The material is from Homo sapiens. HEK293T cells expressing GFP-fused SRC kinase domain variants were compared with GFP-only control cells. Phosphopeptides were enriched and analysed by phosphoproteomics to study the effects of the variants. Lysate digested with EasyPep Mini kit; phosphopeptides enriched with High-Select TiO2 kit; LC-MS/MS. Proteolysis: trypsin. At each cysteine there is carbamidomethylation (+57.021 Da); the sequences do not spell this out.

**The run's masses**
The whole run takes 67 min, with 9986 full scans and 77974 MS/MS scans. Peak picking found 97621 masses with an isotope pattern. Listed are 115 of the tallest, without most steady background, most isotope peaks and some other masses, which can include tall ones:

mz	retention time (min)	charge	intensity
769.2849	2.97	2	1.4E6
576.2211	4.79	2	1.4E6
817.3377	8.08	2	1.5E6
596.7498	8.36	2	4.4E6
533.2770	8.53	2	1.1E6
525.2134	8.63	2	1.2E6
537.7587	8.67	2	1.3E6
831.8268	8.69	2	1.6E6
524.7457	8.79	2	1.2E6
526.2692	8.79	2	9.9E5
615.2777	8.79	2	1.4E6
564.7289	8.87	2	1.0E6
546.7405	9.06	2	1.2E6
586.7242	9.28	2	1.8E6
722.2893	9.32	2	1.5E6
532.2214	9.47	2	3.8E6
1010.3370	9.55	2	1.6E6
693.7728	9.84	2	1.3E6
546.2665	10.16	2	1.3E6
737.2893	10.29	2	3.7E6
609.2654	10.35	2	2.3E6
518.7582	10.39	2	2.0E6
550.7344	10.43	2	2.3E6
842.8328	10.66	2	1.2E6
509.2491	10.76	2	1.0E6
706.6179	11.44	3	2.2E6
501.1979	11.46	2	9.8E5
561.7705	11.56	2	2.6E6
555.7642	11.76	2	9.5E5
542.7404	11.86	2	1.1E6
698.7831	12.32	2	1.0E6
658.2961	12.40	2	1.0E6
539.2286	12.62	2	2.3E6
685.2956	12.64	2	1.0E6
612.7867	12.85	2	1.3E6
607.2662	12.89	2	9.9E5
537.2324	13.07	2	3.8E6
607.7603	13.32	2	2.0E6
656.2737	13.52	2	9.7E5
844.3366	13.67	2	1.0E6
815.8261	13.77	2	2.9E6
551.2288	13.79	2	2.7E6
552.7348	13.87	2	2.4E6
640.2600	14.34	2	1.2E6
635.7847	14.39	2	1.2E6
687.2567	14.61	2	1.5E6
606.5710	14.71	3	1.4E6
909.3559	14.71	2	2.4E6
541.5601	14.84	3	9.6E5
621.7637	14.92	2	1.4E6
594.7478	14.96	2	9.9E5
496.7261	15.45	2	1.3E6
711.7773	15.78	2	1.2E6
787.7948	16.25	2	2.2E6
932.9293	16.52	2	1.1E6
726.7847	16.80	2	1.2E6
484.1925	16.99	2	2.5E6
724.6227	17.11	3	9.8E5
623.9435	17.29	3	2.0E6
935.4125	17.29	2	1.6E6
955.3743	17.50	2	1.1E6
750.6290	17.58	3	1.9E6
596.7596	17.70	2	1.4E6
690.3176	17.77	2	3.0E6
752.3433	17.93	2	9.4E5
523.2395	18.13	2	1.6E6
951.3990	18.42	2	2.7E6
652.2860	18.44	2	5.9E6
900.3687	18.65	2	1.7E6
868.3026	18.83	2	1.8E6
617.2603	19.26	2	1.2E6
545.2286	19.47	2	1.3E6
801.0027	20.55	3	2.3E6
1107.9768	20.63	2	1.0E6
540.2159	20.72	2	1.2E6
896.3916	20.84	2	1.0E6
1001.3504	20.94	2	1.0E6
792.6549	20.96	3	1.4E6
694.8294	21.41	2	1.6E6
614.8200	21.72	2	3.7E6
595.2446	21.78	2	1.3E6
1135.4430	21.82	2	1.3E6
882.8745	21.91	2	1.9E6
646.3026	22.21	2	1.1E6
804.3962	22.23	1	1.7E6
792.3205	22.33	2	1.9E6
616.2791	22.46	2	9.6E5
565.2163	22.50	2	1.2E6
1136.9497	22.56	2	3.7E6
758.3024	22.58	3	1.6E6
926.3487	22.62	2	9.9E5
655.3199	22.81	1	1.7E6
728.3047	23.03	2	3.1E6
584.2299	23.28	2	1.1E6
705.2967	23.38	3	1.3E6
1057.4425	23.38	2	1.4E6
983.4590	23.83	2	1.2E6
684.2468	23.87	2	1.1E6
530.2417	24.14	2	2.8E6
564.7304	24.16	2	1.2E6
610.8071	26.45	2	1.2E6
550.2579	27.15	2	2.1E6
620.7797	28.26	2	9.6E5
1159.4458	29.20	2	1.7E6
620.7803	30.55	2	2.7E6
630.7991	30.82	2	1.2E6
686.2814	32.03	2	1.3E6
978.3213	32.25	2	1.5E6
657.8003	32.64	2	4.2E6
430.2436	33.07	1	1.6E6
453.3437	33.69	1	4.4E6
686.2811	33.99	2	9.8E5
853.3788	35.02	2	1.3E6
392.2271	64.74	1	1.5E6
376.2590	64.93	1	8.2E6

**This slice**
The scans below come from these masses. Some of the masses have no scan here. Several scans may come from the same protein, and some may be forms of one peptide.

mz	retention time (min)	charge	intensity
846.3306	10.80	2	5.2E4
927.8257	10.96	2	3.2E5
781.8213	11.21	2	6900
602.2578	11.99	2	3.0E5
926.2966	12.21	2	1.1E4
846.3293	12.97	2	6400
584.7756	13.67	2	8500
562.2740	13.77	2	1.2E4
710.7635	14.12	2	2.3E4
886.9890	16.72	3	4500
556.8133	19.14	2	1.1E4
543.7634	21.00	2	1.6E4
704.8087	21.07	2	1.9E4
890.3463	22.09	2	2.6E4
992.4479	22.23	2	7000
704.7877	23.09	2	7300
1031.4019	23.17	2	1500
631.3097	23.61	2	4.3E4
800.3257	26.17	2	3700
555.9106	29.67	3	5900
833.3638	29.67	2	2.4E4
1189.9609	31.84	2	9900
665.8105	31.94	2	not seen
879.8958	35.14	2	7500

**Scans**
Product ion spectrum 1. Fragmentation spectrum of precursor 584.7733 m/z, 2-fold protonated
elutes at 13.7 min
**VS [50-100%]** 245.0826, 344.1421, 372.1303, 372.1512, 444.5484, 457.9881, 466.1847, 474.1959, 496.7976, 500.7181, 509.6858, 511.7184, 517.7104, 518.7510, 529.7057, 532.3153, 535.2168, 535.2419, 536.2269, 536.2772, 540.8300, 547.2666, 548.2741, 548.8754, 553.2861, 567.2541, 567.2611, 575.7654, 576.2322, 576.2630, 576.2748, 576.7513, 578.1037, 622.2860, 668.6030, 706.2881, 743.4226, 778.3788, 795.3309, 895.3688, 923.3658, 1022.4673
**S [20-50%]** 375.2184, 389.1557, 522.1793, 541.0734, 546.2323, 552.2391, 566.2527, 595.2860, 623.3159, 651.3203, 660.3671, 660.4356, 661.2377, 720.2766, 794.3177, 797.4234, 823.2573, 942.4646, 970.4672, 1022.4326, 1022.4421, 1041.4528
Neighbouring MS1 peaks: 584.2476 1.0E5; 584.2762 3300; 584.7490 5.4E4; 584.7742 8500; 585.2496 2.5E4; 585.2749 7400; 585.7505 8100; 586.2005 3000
ID: KY(ph)HIGDEVK
ID confidence: 99%
Source protein: Protein RRP5 homolog (PDCD11, Q14690)
Identified fragments: a2 at 344.1421, b2 at 372.1303, y3 at 375.2184, b6-NH3++ at 389.1557, b8++ at 511.7184, y5 at 547.2666, precursor-H2O++ at 575.7654, precursor-NH3++ at 576.2630, b4 at 622.2860, y6 at 660.3671, b6 at 794.3177, y7 at 797.4234, a7 at 895.3688, b7 at 923.3658, b8 at 1022.4326

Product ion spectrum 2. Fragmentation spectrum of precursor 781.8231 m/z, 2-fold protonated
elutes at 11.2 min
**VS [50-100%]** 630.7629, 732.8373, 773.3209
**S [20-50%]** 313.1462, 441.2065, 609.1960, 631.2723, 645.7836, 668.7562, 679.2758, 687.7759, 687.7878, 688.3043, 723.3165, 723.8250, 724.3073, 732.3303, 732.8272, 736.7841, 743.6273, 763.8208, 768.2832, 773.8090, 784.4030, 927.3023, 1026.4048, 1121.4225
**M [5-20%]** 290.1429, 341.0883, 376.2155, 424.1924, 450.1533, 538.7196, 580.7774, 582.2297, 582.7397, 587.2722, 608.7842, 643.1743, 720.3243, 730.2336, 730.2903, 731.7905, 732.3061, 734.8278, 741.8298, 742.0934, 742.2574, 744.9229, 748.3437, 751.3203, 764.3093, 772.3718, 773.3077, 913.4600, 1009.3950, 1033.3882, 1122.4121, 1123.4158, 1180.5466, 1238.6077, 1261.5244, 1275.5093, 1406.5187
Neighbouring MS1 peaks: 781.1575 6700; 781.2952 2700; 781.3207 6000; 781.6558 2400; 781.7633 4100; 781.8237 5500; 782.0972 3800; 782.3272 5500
ID: TSNPY(ph)HHDQLDR
ID confidence: 90%
Source protein: Cyclin-dependent kinase 8 (CDK8, P49336)
Identified fragments: y2 at 290.1429, y8++ at 582.2297, y9++ at 630.7629, y10-NH3++ at 679.2758, y10++ at 687.7878, precursor-H3PO4++ at 732.8373, precursor-NH3++ at 773.3077, precursor-NH3++ isotope at 773.8090

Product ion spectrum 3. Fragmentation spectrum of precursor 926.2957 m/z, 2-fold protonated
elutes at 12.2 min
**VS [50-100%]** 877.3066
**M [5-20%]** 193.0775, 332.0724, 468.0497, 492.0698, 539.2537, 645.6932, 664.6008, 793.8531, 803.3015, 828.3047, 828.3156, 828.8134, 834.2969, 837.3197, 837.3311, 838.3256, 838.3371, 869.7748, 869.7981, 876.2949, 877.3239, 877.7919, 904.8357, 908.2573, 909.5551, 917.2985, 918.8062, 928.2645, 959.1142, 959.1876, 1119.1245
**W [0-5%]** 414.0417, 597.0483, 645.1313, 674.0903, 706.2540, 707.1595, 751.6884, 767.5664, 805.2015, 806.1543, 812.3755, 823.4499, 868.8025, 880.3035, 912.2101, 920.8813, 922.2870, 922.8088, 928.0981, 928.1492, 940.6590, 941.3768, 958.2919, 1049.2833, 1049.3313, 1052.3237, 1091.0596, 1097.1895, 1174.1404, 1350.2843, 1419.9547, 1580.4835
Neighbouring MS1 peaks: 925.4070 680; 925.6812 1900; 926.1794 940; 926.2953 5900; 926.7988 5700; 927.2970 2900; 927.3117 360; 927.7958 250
ID: DRDY(ph)S(ph)DHPS(ph)GGSYR
ID confidence: 30%
Could also be: DRDY(ph)S(ph)DHPSGGSY(ph)R (confidence 20%); DRDY(ph)S(ph)DHPSGGS(ph)YR (confidence 5%); something else (confidence 45%)
Source protein: RNA-binding motif protein, X chromosome (RBMX, P38159) (or a close relative), if the peptide is right
Identified fragments under the best match: y5 at 539.2537, y6 at 706.2540, y7 at 803.3015, precursor-H3PO4++ at 877.3066, b6 at 912.2101

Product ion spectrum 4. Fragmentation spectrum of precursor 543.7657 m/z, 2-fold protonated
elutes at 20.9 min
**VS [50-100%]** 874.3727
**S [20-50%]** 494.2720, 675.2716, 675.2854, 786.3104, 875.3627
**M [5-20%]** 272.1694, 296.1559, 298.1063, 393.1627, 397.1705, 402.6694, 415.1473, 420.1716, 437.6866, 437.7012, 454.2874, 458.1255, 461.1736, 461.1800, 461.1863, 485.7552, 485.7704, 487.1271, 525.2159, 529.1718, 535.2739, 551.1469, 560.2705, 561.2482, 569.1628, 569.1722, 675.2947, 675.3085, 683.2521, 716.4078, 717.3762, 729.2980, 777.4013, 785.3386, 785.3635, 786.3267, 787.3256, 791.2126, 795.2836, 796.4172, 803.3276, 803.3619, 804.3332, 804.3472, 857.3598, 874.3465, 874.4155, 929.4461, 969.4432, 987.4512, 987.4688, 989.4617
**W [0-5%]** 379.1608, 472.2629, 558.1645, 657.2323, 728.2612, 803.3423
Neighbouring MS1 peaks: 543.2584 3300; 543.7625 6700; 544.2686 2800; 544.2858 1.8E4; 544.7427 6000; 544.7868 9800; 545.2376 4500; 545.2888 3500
ID: VLAQDVY(ph)AK
ID confidence: 99%
Source protein: Gephyrin (GPHN, Q9NQX3)
Identified fragments: y6-H2O++ at 393.1627, y7++ at 437.6866, y3 at 461.1800, y5 at 675.2716, y6-NH3 at 786.3104, y6 at 803.3276, y7 at 874.3727, y8-H2O at 969.4432, y8 at 987.4512

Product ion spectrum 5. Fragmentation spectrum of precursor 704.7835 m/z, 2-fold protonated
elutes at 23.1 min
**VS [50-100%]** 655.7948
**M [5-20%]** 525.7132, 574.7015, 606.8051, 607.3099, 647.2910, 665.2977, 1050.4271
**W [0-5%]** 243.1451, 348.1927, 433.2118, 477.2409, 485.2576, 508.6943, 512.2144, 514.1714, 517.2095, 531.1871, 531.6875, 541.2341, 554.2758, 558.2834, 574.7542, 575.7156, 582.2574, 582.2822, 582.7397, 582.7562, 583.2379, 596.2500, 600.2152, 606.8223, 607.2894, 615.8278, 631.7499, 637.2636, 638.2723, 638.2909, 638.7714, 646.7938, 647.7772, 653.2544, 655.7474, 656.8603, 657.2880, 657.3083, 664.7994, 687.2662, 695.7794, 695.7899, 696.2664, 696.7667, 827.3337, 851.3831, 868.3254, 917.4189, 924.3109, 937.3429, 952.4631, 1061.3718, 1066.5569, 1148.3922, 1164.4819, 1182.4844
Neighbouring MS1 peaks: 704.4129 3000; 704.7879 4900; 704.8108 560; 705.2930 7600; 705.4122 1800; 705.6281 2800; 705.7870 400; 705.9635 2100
ID: FLSHS(ph)TDS(ph)LNK
ID confidence: 85%
Could also be: FLSHST(ph)DS(ph)LNK (confidence 10%)
Source protein: A-kinase anchor protein 13 (AKAP13, Q12802)
Identified fragments under the best match: b2-H2O at 243.1451, b3 at 348.1927, b4 at 485.2576, b9-H3PO4++ at 525.7132, y8++ at 531.1871, y4 at 541.2341, b5-H3PO4 at 554.2758, y5-H3PO4 at 558.2834, b9++ at 574.7015, y10-H3PO4++ at 582.2574, b10-H3PO4++ at 582.7397, precursor-H3PO4++ at 655.7948, precursor-H2O++ at 695.7794, precursor-NH3++ at 696.2664, b7 at 868.3254, y7 at 924.3109, b8-H3PO4 at 937.3429, b9-H3PO4 at 1050.4271, y8 at 1061.3718, b9 at 1148.3922, b10-H3PO4 at 1164.4819

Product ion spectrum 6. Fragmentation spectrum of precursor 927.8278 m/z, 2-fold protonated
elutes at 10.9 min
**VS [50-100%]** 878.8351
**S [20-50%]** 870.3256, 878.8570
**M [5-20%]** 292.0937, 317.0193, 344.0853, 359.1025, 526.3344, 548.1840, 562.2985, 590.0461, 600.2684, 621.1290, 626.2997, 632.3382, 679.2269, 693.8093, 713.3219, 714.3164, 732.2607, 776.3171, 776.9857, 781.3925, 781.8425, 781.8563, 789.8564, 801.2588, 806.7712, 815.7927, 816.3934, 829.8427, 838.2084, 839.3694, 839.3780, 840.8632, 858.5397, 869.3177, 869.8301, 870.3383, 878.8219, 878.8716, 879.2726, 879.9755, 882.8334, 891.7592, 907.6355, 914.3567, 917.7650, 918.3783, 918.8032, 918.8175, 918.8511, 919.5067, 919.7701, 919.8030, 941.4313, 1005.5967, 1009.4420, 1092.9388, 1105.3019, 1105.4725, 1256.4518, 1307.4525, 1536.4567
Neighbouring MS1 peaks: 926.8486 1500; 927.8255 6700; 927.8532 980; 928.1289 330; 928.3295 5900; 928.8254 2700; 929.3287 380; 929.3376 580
ID: NQGGY(ph)GGSSS(ph)SSSYGSGR
ID confidence: 20%
Could also be: NQGGY(ph)GGSSSS(ph)SSYGSGR (confidence 20%); NQGGY(ph)GGSS(ph)SSSSYGSGR (confidence 15%); NQGGYGGS(ph)SSS(ph)SSYGSGR (confidence 5%); something else (confidence 40%)
Source protein: Heterogeneous nuclear ribonucleoprotein A1 (HNRNPA1, P09651) (or a close relative), if the peptide is right
Identified fragments under the best match: y7 at 713.3219, b8 at 801.2588, y16++ at 806.7712, precursor-H3PO4++ at 878.8351, precursor-H2O++ at 918.8175, b15 at 1536.4567

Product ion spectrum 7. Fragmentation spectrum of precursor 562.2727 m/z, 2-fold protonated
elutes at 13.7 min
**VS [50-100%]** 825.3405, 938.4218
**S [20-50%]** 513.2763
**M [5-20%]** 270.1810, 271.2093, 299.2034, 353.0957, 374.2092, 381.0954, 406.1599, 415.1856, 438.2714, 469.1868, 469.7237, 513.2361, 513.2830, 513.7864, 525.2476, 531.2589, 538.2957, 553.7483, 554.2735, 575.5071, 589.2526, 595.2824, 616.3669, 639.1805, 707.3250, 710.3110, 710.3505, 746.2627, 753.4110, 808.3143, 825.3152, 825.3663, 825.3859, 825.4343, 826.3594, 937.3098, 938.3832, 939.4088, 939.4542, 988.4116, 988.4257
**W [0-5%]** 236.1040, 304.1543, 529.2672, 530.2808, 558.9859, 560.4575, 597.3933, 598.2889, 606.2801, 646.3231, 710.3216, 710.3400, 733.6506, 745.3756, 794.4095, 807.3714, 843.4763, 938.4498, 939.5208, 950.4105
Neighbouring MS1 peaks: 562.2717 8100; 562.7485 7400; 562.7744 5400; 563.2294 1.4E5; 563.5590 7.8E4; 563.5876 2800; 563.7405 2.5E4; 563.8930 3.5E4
ID: GKLDDYQER
ID confidence: 99%
Source protein: Caprin-1 (CAPRIN1, Q14444)
Identified fragments: a3 at 271.2093, b3 at 299.2034, y3-NH3 at 415.1856, y7++ at 469.7237, y8-NH3++ at 525.2476, b5 at 529.2672, y4 at 595.2824, y5 at 710.3110, y6-NH3 at 808.3143, y6 at 825.3405, y7 at 938.4218

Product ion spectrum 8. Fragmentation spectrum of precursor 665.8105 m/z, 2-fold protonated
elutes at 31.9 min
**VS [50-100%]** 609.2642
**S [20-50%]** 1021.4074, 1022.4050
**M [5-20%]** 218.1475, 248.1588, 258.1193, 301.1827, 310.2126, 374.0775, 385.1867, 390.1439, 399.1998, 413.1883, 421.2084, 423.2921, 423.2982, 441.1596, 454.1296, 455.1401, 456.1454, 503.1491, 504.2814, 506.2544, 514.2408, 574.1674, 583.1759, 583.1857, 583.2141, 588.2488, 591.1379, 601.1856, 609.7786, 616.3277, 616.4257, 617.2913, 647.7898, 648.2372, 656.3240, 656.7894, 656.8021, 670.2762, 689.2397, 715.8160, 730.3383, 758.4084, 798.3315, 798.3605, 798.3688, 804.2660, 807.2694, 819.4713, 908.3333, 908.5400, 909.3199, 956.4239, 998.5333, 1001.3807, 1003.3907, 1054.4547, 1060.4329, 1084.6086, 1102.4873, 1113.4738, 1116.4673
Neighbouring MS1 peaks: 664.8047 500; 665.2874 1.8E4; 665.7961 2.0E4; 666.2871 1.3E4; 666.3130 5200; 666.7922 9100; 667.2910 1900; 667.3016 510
ID: LPVITCY(ph)ADAK
ID confidence: 99%
Source protein: Protein RRP5 homolog (PDCD11, Q14690)
Identified fragments: y2 at 218.1475, b3 at 310.2126, b4 at 423.2982, y10++ at 609.2642, precursor-H2O++ at 656.8021, y6 at 807.2694, y7 at 908.3333, y8-H2O at 1003.3907, y8 at 1021.4074, y8 isotope at 1022.4050, b9 at 1113.4738

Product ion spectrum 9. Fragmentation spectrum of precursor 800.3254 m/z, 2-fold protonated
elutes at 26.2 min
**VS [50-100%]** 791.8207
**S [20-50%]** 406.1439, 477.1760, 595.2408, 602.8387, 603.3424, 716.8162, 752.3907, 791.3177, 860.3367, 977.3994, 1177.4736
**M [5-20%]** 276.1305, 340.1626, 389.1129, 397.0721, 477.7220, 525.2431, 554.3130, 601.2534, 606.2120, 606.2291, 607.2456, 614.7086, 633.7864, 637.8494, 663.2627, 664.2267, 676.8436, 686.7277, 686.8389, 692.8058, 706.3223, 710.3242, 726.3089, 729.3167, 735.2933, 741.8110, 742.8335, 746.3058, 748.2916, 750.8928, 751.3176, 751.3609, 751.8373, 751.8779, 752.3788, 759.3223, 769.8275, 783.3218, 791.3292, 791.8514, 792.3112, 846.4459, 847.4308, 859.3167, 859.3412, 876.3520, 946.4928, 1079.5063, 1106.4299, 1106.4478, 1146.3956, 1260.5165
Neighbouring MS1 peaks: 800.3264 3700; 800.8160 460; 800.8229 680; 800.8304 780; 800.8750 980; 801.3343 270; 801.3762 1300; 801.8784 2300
ID: QFM(ox)AETQFTS(ph)GEK
ID confidence: 80%
Could also be: QFM(ox)AETQFT(ph)SGEK (confidence 20%)
Source protein: Caprin-1 (CAPRIN1, Q14444)
Identified fragments under the best match: b2 at 276.1305, b3-NH3 at 406.1439, b4-NH3 at 477.1760, b5-NH3 at 606.2291, y6 at 748.2916, precursor-H2O++ at 791.3177, precursor-NH3++ at 791.8207, y7-NH3 at 859.3167, y7 at 876.3520, y8 at 977.3994, y10-H3PO4 at 1079.5063, y9 at 1106.4478, y10 at 1177.4736, y11-CH4SO at 1260.5165

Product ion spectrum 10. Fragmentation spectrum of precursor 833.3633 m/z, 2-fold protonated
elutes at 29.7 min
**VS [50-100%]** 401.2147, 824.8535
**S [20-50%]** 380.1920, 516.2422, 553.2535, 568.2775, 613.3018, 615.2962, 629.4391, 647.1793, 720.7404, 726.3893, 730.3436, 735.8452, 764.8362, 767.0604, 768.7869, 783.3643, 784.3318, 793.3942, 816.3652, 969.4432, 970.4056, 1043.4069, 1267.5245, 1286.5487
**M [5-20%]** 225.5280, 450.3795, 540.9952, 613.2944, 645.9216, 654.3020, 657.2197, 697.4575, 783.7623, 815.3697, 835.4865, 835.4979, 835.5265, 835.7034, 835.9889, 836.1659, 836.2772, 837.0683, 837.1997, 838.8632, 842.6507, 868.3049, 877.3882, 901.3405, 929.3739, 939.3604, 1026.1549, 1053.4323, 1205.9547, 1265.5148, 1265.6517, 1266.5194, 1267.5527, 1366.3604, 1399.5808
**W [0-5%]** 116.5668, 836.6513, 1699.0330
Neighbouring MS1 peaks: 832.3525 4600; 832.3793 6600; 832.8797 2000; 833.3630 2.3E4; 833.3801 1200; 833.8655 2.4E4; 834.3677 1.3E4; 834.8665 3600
ID: HELSTEY(ph)IPDPER
ID confidence: 98%
Source protein: Protein RRP5 homolog (PDCD11, Q14690)
Identified fragments: b3 at 380.1920, y3 at 401.2147, y4 at 516.2422, b5 at 568.2775, y5 at 613.2944, y6 at 726.3893, y12++ at 764.8362, precursor-NH3++ at 824.8535, b8 at 1053.4323, b10 at 1265.5148, b10 isotope at 1266.5194, b10 2nd isotope at 1267.5245, y10 at 1286.5487

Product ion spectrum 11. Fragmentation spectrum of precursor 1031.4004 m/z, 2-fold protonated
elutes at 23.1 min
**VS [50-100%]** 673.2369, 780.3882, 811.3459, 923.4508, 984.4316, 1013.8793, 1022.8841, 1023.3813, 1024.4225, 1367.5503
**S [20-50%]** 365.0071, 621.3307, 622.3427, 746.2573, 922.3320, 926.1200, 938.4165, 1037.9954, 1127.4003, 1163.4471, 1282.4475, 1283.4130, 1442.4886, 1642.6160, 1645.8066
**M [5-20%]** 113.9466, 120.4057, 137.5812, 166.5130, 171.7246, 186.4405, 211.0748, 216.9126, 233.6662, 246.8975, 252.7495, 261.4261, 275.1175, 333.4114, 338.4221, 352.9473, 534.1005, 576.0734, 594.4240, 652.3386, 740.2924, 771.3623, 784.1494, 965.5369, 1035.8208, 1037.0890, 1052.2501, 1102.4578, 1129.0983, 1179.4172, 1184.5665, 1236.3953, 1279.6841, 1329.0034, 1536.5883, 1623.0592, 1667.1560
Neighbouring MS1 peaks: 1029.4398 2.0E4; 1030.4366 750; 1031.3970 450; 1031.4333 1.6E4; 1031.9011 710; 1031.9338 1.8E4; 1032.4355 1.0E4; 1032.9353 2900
ID: FANSCDSVY(ph)SACTDGTVK
ID confidence: 90%
Source protein: WD repeat-containing protein 89 (WDR89, Q96FK6)
Identified fragments: y16++ at 922.3320, y9 at 938.4165, precursor-NH3++ at 1022.8841, precursor-NH3++ isotope at 1023.3813, y10-H2O at 1163.4471, b11 at 1282.4475, y12 at 1367.5503, b12 at 1442.4886, y14 at 1642.6160

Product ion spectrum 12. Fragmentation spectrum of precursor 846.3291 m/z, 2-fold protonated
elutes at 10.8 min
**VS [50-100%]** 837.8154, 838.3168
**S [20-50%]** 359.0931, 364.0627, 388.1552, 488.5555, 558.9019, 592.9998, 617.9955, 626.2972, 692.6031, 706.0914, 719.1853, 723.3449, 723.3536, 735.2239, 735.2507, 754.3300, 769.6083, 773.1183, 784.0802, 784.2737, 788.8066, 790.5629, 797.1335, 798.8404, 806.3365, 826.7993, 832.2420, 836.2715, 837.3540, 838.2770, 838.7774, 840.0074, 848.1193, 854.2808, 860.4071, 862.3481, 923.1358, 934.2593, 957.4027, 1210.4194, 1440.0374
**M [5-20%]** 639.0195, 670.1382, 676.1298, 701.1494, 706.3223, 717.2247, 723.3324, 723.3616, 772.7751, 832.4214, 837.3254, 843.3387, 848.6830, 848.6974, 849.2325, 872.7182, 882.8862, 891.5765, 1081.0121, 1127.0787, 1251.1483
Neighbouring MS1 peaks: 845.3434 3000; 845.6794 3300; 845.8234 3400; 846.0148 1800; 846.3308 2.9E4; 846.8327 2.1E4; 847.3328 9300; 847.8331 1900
ID: DRDY(ph)SDHPSGGSYR
ID confidence: 80%
Could also be: DRDYS(ph)DHPSGGSYR (confidence 5%)
Source protein: RNA-binding motif protein, X chromosome (RBMX, P38159) (or a close relative)
Identified fragments under the best match: y6 at 626.2972, y7-NH3 at 706.3223, b5 at 717.2247, y7 at 723.3449, y13++ at 788.8066, b6 at 832.2420, precursor-H2O++ at 837.3254, precursor-NH3++ at 837.8154, precursor-NH3++ isotope at 838.3168, y8 at 860.4071, y9-H2O at 957.4027, b10 at 1210.4194

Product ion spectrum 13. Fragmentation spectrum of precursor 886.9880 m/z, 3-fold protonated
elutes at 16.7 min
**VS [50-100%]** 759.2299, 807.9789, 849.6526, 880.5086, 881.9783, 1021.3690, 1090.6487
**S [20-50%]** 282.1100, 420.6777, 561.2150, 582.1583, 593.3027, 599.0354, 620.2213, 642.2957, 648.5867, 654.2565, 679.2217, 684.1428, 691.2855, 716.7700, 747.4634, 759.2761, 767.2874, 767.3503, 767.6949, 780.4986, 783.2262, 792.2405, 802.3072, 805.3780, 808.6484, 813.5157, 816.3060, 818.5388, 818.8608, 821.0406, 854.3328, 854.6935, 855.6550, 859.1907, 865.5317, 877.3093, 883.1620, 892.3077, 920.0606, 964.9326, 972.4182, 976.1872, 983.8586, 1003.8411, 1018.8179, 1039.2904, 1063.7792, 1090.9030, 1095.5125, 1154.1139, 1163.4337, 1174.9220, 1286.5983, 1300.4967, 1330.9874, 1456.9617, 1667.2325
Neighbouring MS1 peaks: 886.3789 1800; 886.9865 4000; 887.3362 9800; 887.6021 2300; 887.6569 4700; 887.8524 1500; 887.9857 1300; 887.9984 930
ID: DYSDHPSGGSY(ph)RDSYESY(ph)GNSR
ID confidence: 15%
Could also be: DYSDHPSGGSYRDSY(ph)ESY(ph)GNSR (confidence 10%); DYSDHPSGGSY(ph)RDSYES(ph)YGNSR (confidence 5%); something else (confidence 70%)
Source protein: RNA-binding motif protein, X chromosome (RBMX, P38159) (or a close relative), if the peptide is right
Identified fragments under the best match: y10-H2O++ at 620.2213, b13++ at 759.2761, b7 at 802.3072, precursor-H3PO4+++ at 854.3328, y7 at 892.3077, b17-NH3++ at 983.8586, y17++ at 1021.3690

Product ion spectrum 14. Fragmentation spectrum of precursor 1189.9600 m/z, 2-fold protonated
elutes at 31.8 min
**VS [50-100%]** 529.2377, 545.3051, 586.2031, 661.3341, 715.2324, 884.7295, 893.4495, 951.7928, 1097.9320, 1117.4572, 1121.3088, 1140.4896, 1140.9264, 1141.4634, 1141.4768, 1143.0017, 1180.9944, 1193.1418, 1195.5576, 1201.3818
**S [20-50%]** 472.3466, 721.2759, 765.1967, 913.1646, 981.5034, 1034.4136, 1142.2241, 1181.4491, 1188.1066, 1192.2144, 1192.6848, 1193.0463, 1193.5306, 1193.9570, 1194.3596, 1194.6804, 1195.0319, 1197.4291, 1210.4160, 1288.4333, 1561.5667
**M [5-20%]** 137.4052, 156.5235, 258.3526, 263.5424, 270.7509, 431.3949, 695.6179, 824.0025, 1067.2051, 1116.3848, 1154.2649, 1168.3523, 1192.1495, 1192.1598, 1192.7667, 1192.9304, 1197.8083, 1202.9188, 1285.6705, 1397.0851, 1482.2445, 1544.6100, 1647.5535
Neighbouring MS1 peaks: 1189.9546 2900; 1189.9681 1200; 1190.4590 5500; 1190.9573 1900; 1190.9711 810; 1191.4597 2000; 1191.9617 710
ID: FYCDYCDTYLT(ph)HDSPSVR
ID confidence: 40%
Could also be: FYCDYCDTY(ph)LTHDSPSVR (confidence 15%); something else (confidence 45%)
Source protein: U1 small nuclear ribonucleoprotein C (SNRPC, P09234), if the peptide is right
Identified fragments under the best match: y5 at 545.3051, b4 at 586.2031, precursor-NH3++ at 1181.4491, b9 at 1288.4333

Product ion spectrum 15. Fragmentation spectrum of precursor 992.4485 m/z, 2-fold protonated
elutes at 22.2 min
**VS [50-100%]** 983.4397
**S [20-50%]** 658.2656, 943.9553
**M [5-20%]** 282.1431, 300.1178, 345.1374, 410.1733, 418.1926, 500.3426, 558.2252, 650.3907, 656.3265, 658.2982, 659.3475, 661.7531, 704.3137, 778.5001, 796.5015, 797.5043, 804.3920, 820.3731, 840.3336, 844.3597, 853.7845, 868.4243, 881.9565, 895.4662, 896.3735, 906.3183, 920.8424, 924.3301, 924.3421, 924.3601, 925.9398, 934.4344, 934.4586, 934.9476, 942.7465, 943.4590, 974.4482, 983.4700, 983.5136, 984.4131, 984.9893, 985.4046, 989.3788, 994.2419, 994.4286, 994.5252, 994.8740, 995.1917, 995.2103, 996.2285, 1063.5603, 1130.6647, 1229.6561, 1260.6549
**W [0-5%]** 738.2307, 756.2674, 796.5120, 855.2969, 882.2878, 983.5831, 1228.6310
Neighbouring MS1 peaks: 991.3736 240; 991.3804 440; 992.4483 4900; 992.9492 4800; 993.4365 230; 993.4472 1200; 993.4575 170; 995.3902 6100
ID: ETNTET(ph)PAPS(ph)PTVVRPK
ID confidence: 65%
Could also be: ETNT(ph)ETPAPS(ph)PTVVRPK (confidence 20%); something else (confidence 15%)
Source protein: Protein KIBRA (WWC1, Q8IX03)
Identified fragments under the best match: b3 at 345.1374, int. PTVVRP at 650.3907, b6-H3PO4 at 658.2656, b6-H2O at 738.2307, y7-H2O at 778.5001, y7 at 796.5015, y14++ at 820.3731, b8-H2O at 906.3183, b8 at 924.3301, precursor-H3PO4++ at 943.4590, precursor-H2O++ at 983.4397, y11-H3PO4 at 1130.6647, y11 at 1228.6310

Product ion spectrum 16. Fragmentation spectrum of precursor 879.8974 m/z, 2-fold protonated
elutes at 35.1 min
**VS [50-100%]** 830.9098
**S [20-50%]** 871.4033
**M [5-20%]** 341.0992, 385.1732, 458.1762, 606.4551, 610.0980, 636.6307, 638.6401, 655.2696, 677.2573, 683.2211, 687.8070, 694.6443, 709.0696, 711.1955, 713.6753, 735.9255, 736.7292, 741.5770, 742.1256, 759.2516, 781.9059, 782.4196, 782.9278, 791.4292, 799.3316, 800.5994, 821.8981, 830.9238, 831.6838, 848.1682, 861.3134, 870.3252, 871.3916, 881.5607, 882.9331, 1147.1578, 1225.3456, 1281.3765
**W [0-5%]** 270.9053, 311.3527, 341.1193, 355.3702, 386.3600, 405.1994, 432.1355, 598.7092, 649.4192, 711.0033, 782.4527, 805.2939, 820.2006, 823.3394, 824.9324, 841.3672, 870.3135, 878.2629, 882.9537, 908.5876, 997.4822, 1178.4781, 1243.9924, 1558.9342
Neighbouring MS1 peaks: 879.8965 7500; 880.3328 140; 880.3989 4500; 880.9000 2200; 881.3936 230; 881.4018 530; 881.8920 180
ID: SPAEGSERLS(ph)LS(ph)PLR
ID confidence: 25%
Could also be: SPAEGS(ph)ERLSLS(ph)PLR (confidence 20%); S(ph)PAEGSERLSLS(ph)PLR (confidence 5%); something else (confidence 50%)
Source protein: Microtubule-associated protein 1S (MAP1S, Q66K74), if the peptide is right
Identified fragments under the best match: b4 at 385.1732, y11++ at 687.8070, precursor-H3PO4++ at 830.9098, precursor-NH3++ at 871.3916

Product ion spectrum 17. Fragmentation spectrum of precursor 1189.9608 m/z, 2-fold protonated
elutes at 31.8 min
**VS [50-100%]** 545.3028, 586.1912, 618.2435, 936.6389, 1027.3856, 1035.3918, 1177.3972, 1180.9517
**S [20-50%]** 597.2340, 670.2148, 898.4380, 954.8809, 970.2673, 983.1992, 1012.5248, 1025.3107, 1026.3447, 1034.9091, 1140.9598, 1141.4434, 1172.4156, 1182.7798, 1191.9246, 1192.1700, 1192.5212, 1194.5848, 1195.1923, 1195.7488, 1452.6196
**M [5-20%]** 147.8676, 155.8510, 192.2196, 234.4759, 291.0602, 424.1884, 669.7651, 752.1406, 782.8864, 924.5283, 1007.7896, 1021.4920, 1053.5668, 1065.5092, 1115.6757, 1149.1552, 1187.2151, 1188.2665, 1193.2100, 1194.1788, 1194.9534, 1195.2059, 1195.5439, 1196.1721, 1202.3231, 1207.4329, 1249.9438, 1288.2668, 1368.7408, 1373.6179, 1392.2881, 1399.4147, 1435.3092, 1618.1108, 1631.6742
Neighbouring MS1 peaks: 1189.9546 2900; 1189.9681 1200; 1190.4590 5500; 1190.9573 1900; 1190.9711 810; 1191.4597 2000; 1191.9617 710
ID: FYCDYCDTY(ph)LTHDSPSVR
ID confidence: 60%
Could also be: FYCDY(ph)CDTYLTHDSPSVR (confidence 25%); something else (confidence 15%)
Source protein: U1 small nuclear ribonucleoprotein C (SNRPC, P09234)
Identified fragments under the best match: y5 at 545.3028, b4 at 586.1912, y8 at 898.4380, y15++ at 954.8809, y16++ at 1034.9091, precursor-H3PO4++ at 1140.9598, precursor-H2O++ at 1180.9517, y12-H2O at 1452.6196

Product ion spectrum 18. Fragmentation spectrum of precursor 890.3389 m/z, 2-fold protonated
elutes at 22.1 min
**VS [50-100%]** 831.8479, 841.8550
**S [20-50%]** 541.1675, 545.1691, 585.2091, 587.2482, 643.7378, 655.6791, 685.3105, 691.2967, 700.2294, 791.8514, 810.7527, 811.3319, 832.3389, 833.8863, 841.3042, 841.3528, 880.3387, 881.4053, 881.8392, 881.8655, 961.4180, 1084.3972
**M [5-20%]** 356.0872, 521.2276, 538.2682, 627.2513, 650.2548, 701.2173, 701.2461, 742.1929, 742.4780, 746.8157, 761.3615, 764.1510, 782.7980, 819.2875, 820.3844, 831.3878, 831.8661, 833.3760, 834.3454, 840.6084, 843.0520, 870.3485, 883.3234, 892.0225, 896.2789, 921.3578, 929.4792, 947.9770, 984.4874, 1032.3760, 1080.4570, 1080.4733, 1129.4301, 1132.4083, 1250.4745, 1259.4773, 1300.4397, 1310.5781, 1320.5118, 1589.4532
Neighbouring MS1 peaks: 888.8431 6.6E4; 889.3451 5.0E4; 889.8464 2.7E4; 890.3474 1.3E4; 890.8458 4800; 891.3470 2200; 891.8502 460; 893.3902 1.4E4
ID: no peptide assigned

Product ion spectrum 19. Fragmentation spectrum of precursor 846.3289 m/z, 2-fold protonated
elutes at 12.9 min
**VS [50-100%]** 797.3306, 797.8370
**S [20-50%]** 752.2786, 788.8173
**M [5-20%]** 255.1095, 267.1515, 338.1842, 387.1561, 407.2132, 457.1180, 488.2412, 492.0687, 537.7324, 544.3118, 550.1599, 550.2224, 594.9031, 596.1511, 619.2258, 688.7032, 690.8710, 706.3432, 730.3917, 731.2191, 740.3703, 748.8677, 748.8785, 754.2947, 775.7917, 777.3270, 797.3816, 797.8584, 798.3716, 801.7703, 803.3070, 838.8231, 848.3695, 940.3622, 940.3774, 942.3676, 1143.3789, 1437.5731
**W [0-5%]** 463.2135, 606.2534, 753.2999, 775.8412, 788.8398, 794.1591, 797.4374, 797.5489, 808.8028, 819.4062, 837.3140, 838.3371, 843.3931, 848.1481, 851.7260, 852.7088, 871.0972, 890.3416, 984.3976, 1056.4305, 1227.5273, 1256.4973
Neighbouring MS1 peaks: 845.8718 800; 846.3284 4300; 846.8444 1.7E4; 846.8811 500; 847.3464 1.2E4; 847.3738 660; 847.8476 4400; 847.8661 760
ID: DRDYSDHPSGGS(ph)YR
ID confidence: 50%
Could also be: DRDYSDHPSGGSY(ph)R (confidence 40%); DRDYSDHPS(ph)GGSYR (confidence 10%)
Source protein: RNA-binding motif protein, X chromosome (RBMX, P38159) (or a close relative)
Identified fragments under the best match: b2-NH3 at 255.1095, y2 at 338.1842, b3 at 387.1561, b4 at 550.2224, y5 at 619.2258, b6 at 752.2786, y13++ at 788.8173, precursor-H3PO4++ at 797.3306, y7 at 803.3070, precursor-H2O++ at 837.3140, y8 at 940.3622, b12-H3PO4 at 1256.4973

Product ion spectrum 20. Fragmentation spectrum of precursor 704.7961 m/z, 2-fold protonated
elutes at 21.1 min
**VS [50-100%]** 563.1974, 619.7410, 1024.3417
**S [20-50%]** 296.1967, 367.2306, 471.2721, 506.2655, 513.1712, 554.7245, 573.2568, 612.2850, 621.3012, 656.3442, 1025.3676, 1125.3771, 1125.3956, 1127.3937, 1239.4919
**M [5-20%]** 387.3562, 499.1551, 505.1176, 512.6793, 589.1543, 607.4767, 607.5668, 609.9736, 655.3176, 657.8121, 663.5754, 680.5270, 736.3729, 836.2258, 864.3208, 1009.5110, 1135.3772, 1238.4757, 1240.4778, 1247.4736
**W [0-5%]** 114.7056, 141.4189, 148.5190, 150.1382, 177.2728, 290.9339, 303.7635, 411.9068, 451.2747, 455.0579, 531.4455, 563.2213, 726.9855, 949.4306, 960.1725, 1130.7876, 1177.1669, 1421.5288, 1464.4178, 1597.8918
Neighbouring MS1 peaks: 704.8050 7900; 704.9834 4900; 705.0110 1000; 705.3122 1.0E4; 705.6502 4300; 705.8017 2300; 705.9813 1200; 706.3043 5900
ID: AVITCY(ph)DTETR
ID confidence: 99%
Source protein: Kelch-like protein 11 (KLHL11, Q9NVR0)
Identified fragments: b4-H2O at 367.2306, int. TCY(ph) at 505.1176, y4 at 506.2655, y7++ at 512.6793, y8++ at 563.1974, int. Y(ph)DTE at 589.1543, y9++ at 619.7410, y6 at 864.3208, y7 at 1024.3417, y8 at 1125.3956, y9 at 1238.4757

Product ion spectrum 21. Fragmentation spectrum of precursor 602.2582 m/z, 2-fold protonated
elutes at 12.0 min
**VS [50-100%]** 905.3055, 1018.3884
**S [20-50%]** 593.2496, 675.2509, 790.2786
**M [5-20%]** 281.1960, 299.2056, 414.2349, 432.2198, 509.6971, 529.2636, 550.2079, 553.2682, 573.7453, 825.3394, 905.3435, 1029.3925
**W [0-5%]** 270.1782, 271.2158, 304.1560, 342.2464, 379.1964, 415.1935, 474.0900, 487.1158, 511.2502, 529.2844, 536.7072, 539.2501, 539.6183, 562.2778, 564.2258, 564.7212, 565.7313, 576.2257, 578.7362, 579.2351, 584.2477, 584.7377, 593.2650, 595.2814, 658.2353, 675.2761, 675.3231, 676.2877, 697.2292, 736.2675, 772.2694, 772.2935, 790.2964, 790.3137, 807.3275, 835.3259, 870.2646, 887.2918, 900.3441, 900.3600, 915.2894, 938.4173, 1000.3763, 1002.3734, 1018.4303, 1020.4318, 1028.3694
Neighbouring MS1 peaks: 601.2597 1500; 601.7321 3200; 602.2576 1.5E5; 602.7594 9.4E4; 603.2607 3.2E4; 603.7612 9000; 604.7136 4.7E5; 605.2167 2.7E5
Against scan 7, this peptide measures about 79.97 Da heavier. Shared peaks include scan 7's b3 and b5. Moved by the same mass, divided by the ion's charge: scan 7's y4 to 675.2509, y5 to 790.2786, y6 to 905.3055, y7 to 1018.3884, y7++ to 509.6971.
ID: GKLDDY(ph)QER
ID confidence: 99%
Source protein: Caprin-1 (CAPRIN1, Q14444)
Identified fragments: a3 at 271.2158, b3-H2O at 281.1960, b3 at 299.2056, b4 at 414.2349, y3-NH3 at 415.1935, y3 at 432.2198, int. DDY(ph) at 474.0900, y7++ at 509.6971, b5-H2O at 511.2502, b5 at 529.2636, precursor-H3PO4++ at 553.2682, y8++ at 573.7453, precursor-H2O++ at 593.2496, y4 at 675.2509, y5-H2O at 772.2694, b6 at 772.2935, y5 at 790.2786, y6-H2O at 887.2918, b7 at 900.3441, y6 at 905.3055, y7-H2O at 1000.3763, y7 at 1018.3884, b8 at 1029.3925

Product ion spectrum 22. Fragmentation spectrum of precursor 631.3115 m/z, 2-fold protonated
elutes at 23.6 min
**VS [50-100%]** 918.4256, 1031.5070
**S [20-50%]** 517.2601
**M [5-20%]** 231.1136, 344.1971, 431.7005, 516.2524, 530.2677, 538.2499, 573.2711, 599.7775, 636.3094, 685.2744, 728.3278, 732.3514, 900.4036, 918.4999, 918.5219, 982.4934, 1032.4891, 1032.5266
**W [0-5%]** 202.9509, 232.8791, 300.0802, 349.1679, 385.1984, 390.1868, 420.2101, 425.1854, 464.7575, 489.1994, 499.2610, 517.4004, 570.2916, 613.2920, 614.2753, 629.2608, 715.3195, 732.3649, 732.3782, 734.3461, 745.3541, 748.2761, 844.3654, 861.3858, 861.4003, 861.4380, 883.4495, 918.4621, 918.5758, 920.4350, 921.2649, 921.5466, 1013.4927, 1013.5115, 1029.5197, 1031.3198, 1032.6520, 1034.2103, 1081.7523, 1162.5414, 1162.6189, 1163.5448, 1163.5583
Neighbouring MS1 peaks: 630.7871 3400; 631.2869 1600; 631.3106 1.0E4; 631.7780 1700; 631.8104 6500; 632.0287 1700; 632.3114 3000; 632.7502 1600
ID: VMLGETNPADSK
ID confidence: 90%
Source protein: Nucleoside diphosphate kinase A (NME1, P15531) (or a close relative)
Identified fragments: b2 at 231.1136, b3 at 344.1971, y3 at 349.1679, y4 at 420.2101, y5-H2O at 499.2610, y10++ at 516.2524, y5 at 517.2601, b5 at 530.2677, y11-NH3++ at 573.2711, b6-H2O at 613.2920, y6-NH3 at 614.2753, y7-NH3 at 715.3195, b7-NH3 at 728.3278, y7 at 732.3514, b7 at 745.3541, y8-NH3 at 844.3654, y8 at 861.4003, y9-H2O at 900.4036, y9 at 918.4256, y10-H2O at 1013.4927, y10 at 1031.5070, y11 at 1162.5414

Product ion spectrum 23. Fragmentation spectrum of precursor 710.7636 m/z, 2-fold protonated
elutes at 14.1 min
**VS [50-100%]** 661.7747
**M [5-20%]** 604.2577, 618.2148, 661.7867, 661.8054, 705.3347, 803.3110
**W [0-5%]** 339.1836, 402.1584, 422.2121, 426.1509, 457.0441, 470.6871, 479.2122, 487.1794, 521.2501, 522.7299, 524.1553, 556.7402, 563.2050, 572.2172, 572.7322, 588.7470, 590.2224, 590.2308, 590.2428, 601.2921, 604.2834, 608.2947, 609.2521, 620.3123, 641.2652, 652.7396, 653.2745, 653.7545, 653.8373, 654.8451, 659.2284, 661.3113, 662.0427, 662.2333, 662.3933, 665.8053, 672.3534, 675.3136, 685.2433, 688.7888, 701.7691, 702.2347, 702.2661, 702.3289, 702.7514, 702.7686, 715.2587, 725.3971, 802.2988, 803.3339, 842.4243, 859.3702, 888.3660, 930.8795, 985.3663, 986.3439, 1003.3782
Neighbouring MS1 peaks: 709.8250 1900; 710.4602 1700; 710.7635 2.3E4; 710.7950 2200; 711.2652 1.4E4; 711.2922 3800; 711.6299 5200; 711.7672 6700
ID: DYSDHPSGGS(ph)YR
ID confidence: 95%
Source protein: RNA-binding motif protein, X chromosome (RBMX, P38159) (or a close relative)
Identified fragments: y7++ at 402.1584, y8++ at 470.6871, y9-H3PO4++ at 479.2122, y5-H3PO4 at 521.2501, y10-H3PO4++ at 522.7299, y10-NH3++ at 563.2050, a5 at 590.2224, y11-H3PO4++ at 604.2577, b5 at 618.2148, precursor-H3PO4++ at 661.7747, y7-H3PO4 at 705.3347, b7 at 802.2988, y7 at 803.3110, b10-H3PO4 at 985.3663

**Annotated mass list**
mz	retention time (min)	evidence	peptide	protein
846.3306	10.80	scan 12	DRDY(ph)SDHPSGGSYR (site uncertain)	RBMX (or a close relative)
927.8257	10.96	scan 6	NQGGY(ph)GGSSS(ph)SSSYGSGR (only a guess)	HNRNPA1 (or a close relative), if the peptide is right
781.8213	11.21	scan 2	TSNPY(ph)HHDQLDR	CDK8
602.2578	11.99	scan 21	GKLDDY(ph)QER	CAPRIN1
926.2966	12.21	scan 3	DRDY(ph)S(ph)DHPS(ph)GGSYR (only a guess)	RBMX (or a close relative), if the peptide is right
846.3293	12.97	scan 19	DRDYSDHPSGGS(ph)YR (site uncertain)	RBMX (or a close relative)
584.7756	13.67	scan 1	KY(ph)HIGDEVK	PDCD11
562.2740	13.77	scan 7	GKLDDYQER	CAPRIN1
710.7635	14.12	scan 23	DYSDHPSGGS(ph)YR	RBMX (or a close relative)
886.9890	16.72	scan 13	DYSDHPSGGSY(ph)RDSYESY(ph)GNSR (only a guess)	RBMX (or a close relative), if the peptide is right
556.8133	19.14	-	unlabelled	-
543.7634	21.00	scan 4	VLAQDVY(ph)AK	GPHN
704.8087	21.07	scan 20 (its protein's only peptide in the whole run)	AVITCY(ph)DTETR	KLHL11 (rests on one peptide)
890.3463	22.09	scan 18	unlabelled	-
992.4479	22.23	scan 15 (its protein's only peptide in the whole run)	ETNTET(ph)PAPS(ph)PTVVRPK (site uncertain)	WWC1 (rests on one peptide)
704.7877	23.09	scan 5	FLSHS(ph)TDS(ph)LNK (site uncertain)	AKAP13
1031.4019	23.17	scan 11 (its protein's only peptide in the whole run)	FANSCDSVY(ph)SACTDGTVK	WDR89 (rests on one peptide)
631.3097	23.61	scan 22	VMLGETNPADSK	NME1 (or a close relative)
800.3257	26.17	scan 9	QFM(ox)AETQFTS(ph)GEK (site uncertain)	CAPRIN1
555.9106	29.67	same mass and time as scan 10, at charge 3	HELSTEY(ph)IPDPER	PDCD11
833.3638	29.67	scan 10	HELSTEY(ph)IPDPER	PDCD11
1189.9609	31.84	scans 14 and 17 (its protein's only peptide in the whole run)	FYCDYCDTY(ph)LTHDSPSVR (site uncertain)	SNRPC (rests on one peptide)
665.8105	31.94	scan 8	LPVITCY(ph)ADAK	PDCD11
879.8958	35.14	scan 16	SPAEGSERLS(ph)LS(ph)PLR (only a guess)	MAP1S, if the peptide is right

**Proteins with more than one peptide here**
- Scans 1, 8 and 10: 3 peptides of Protein RRP5 homolog (PDCD11, Q14690). These scans cover residues 496-504, 530-540 and 572-584 of its 1871 residues.
- Scans 7, 9 and 21: 2 peptides of Caprin-1 (CAPRIN1, Q14444). These scans cover residues 73-81 and 298-310 of its 709 residues.
- Scans 12, 19 and 23: 2 peptides of RNA-binding motif protein, X chromosome (RBMX, P38159). These scans cover residues 269-282 of its 391 residues. Each could also come from a close relative. Scans 3 and 13 may belong here too.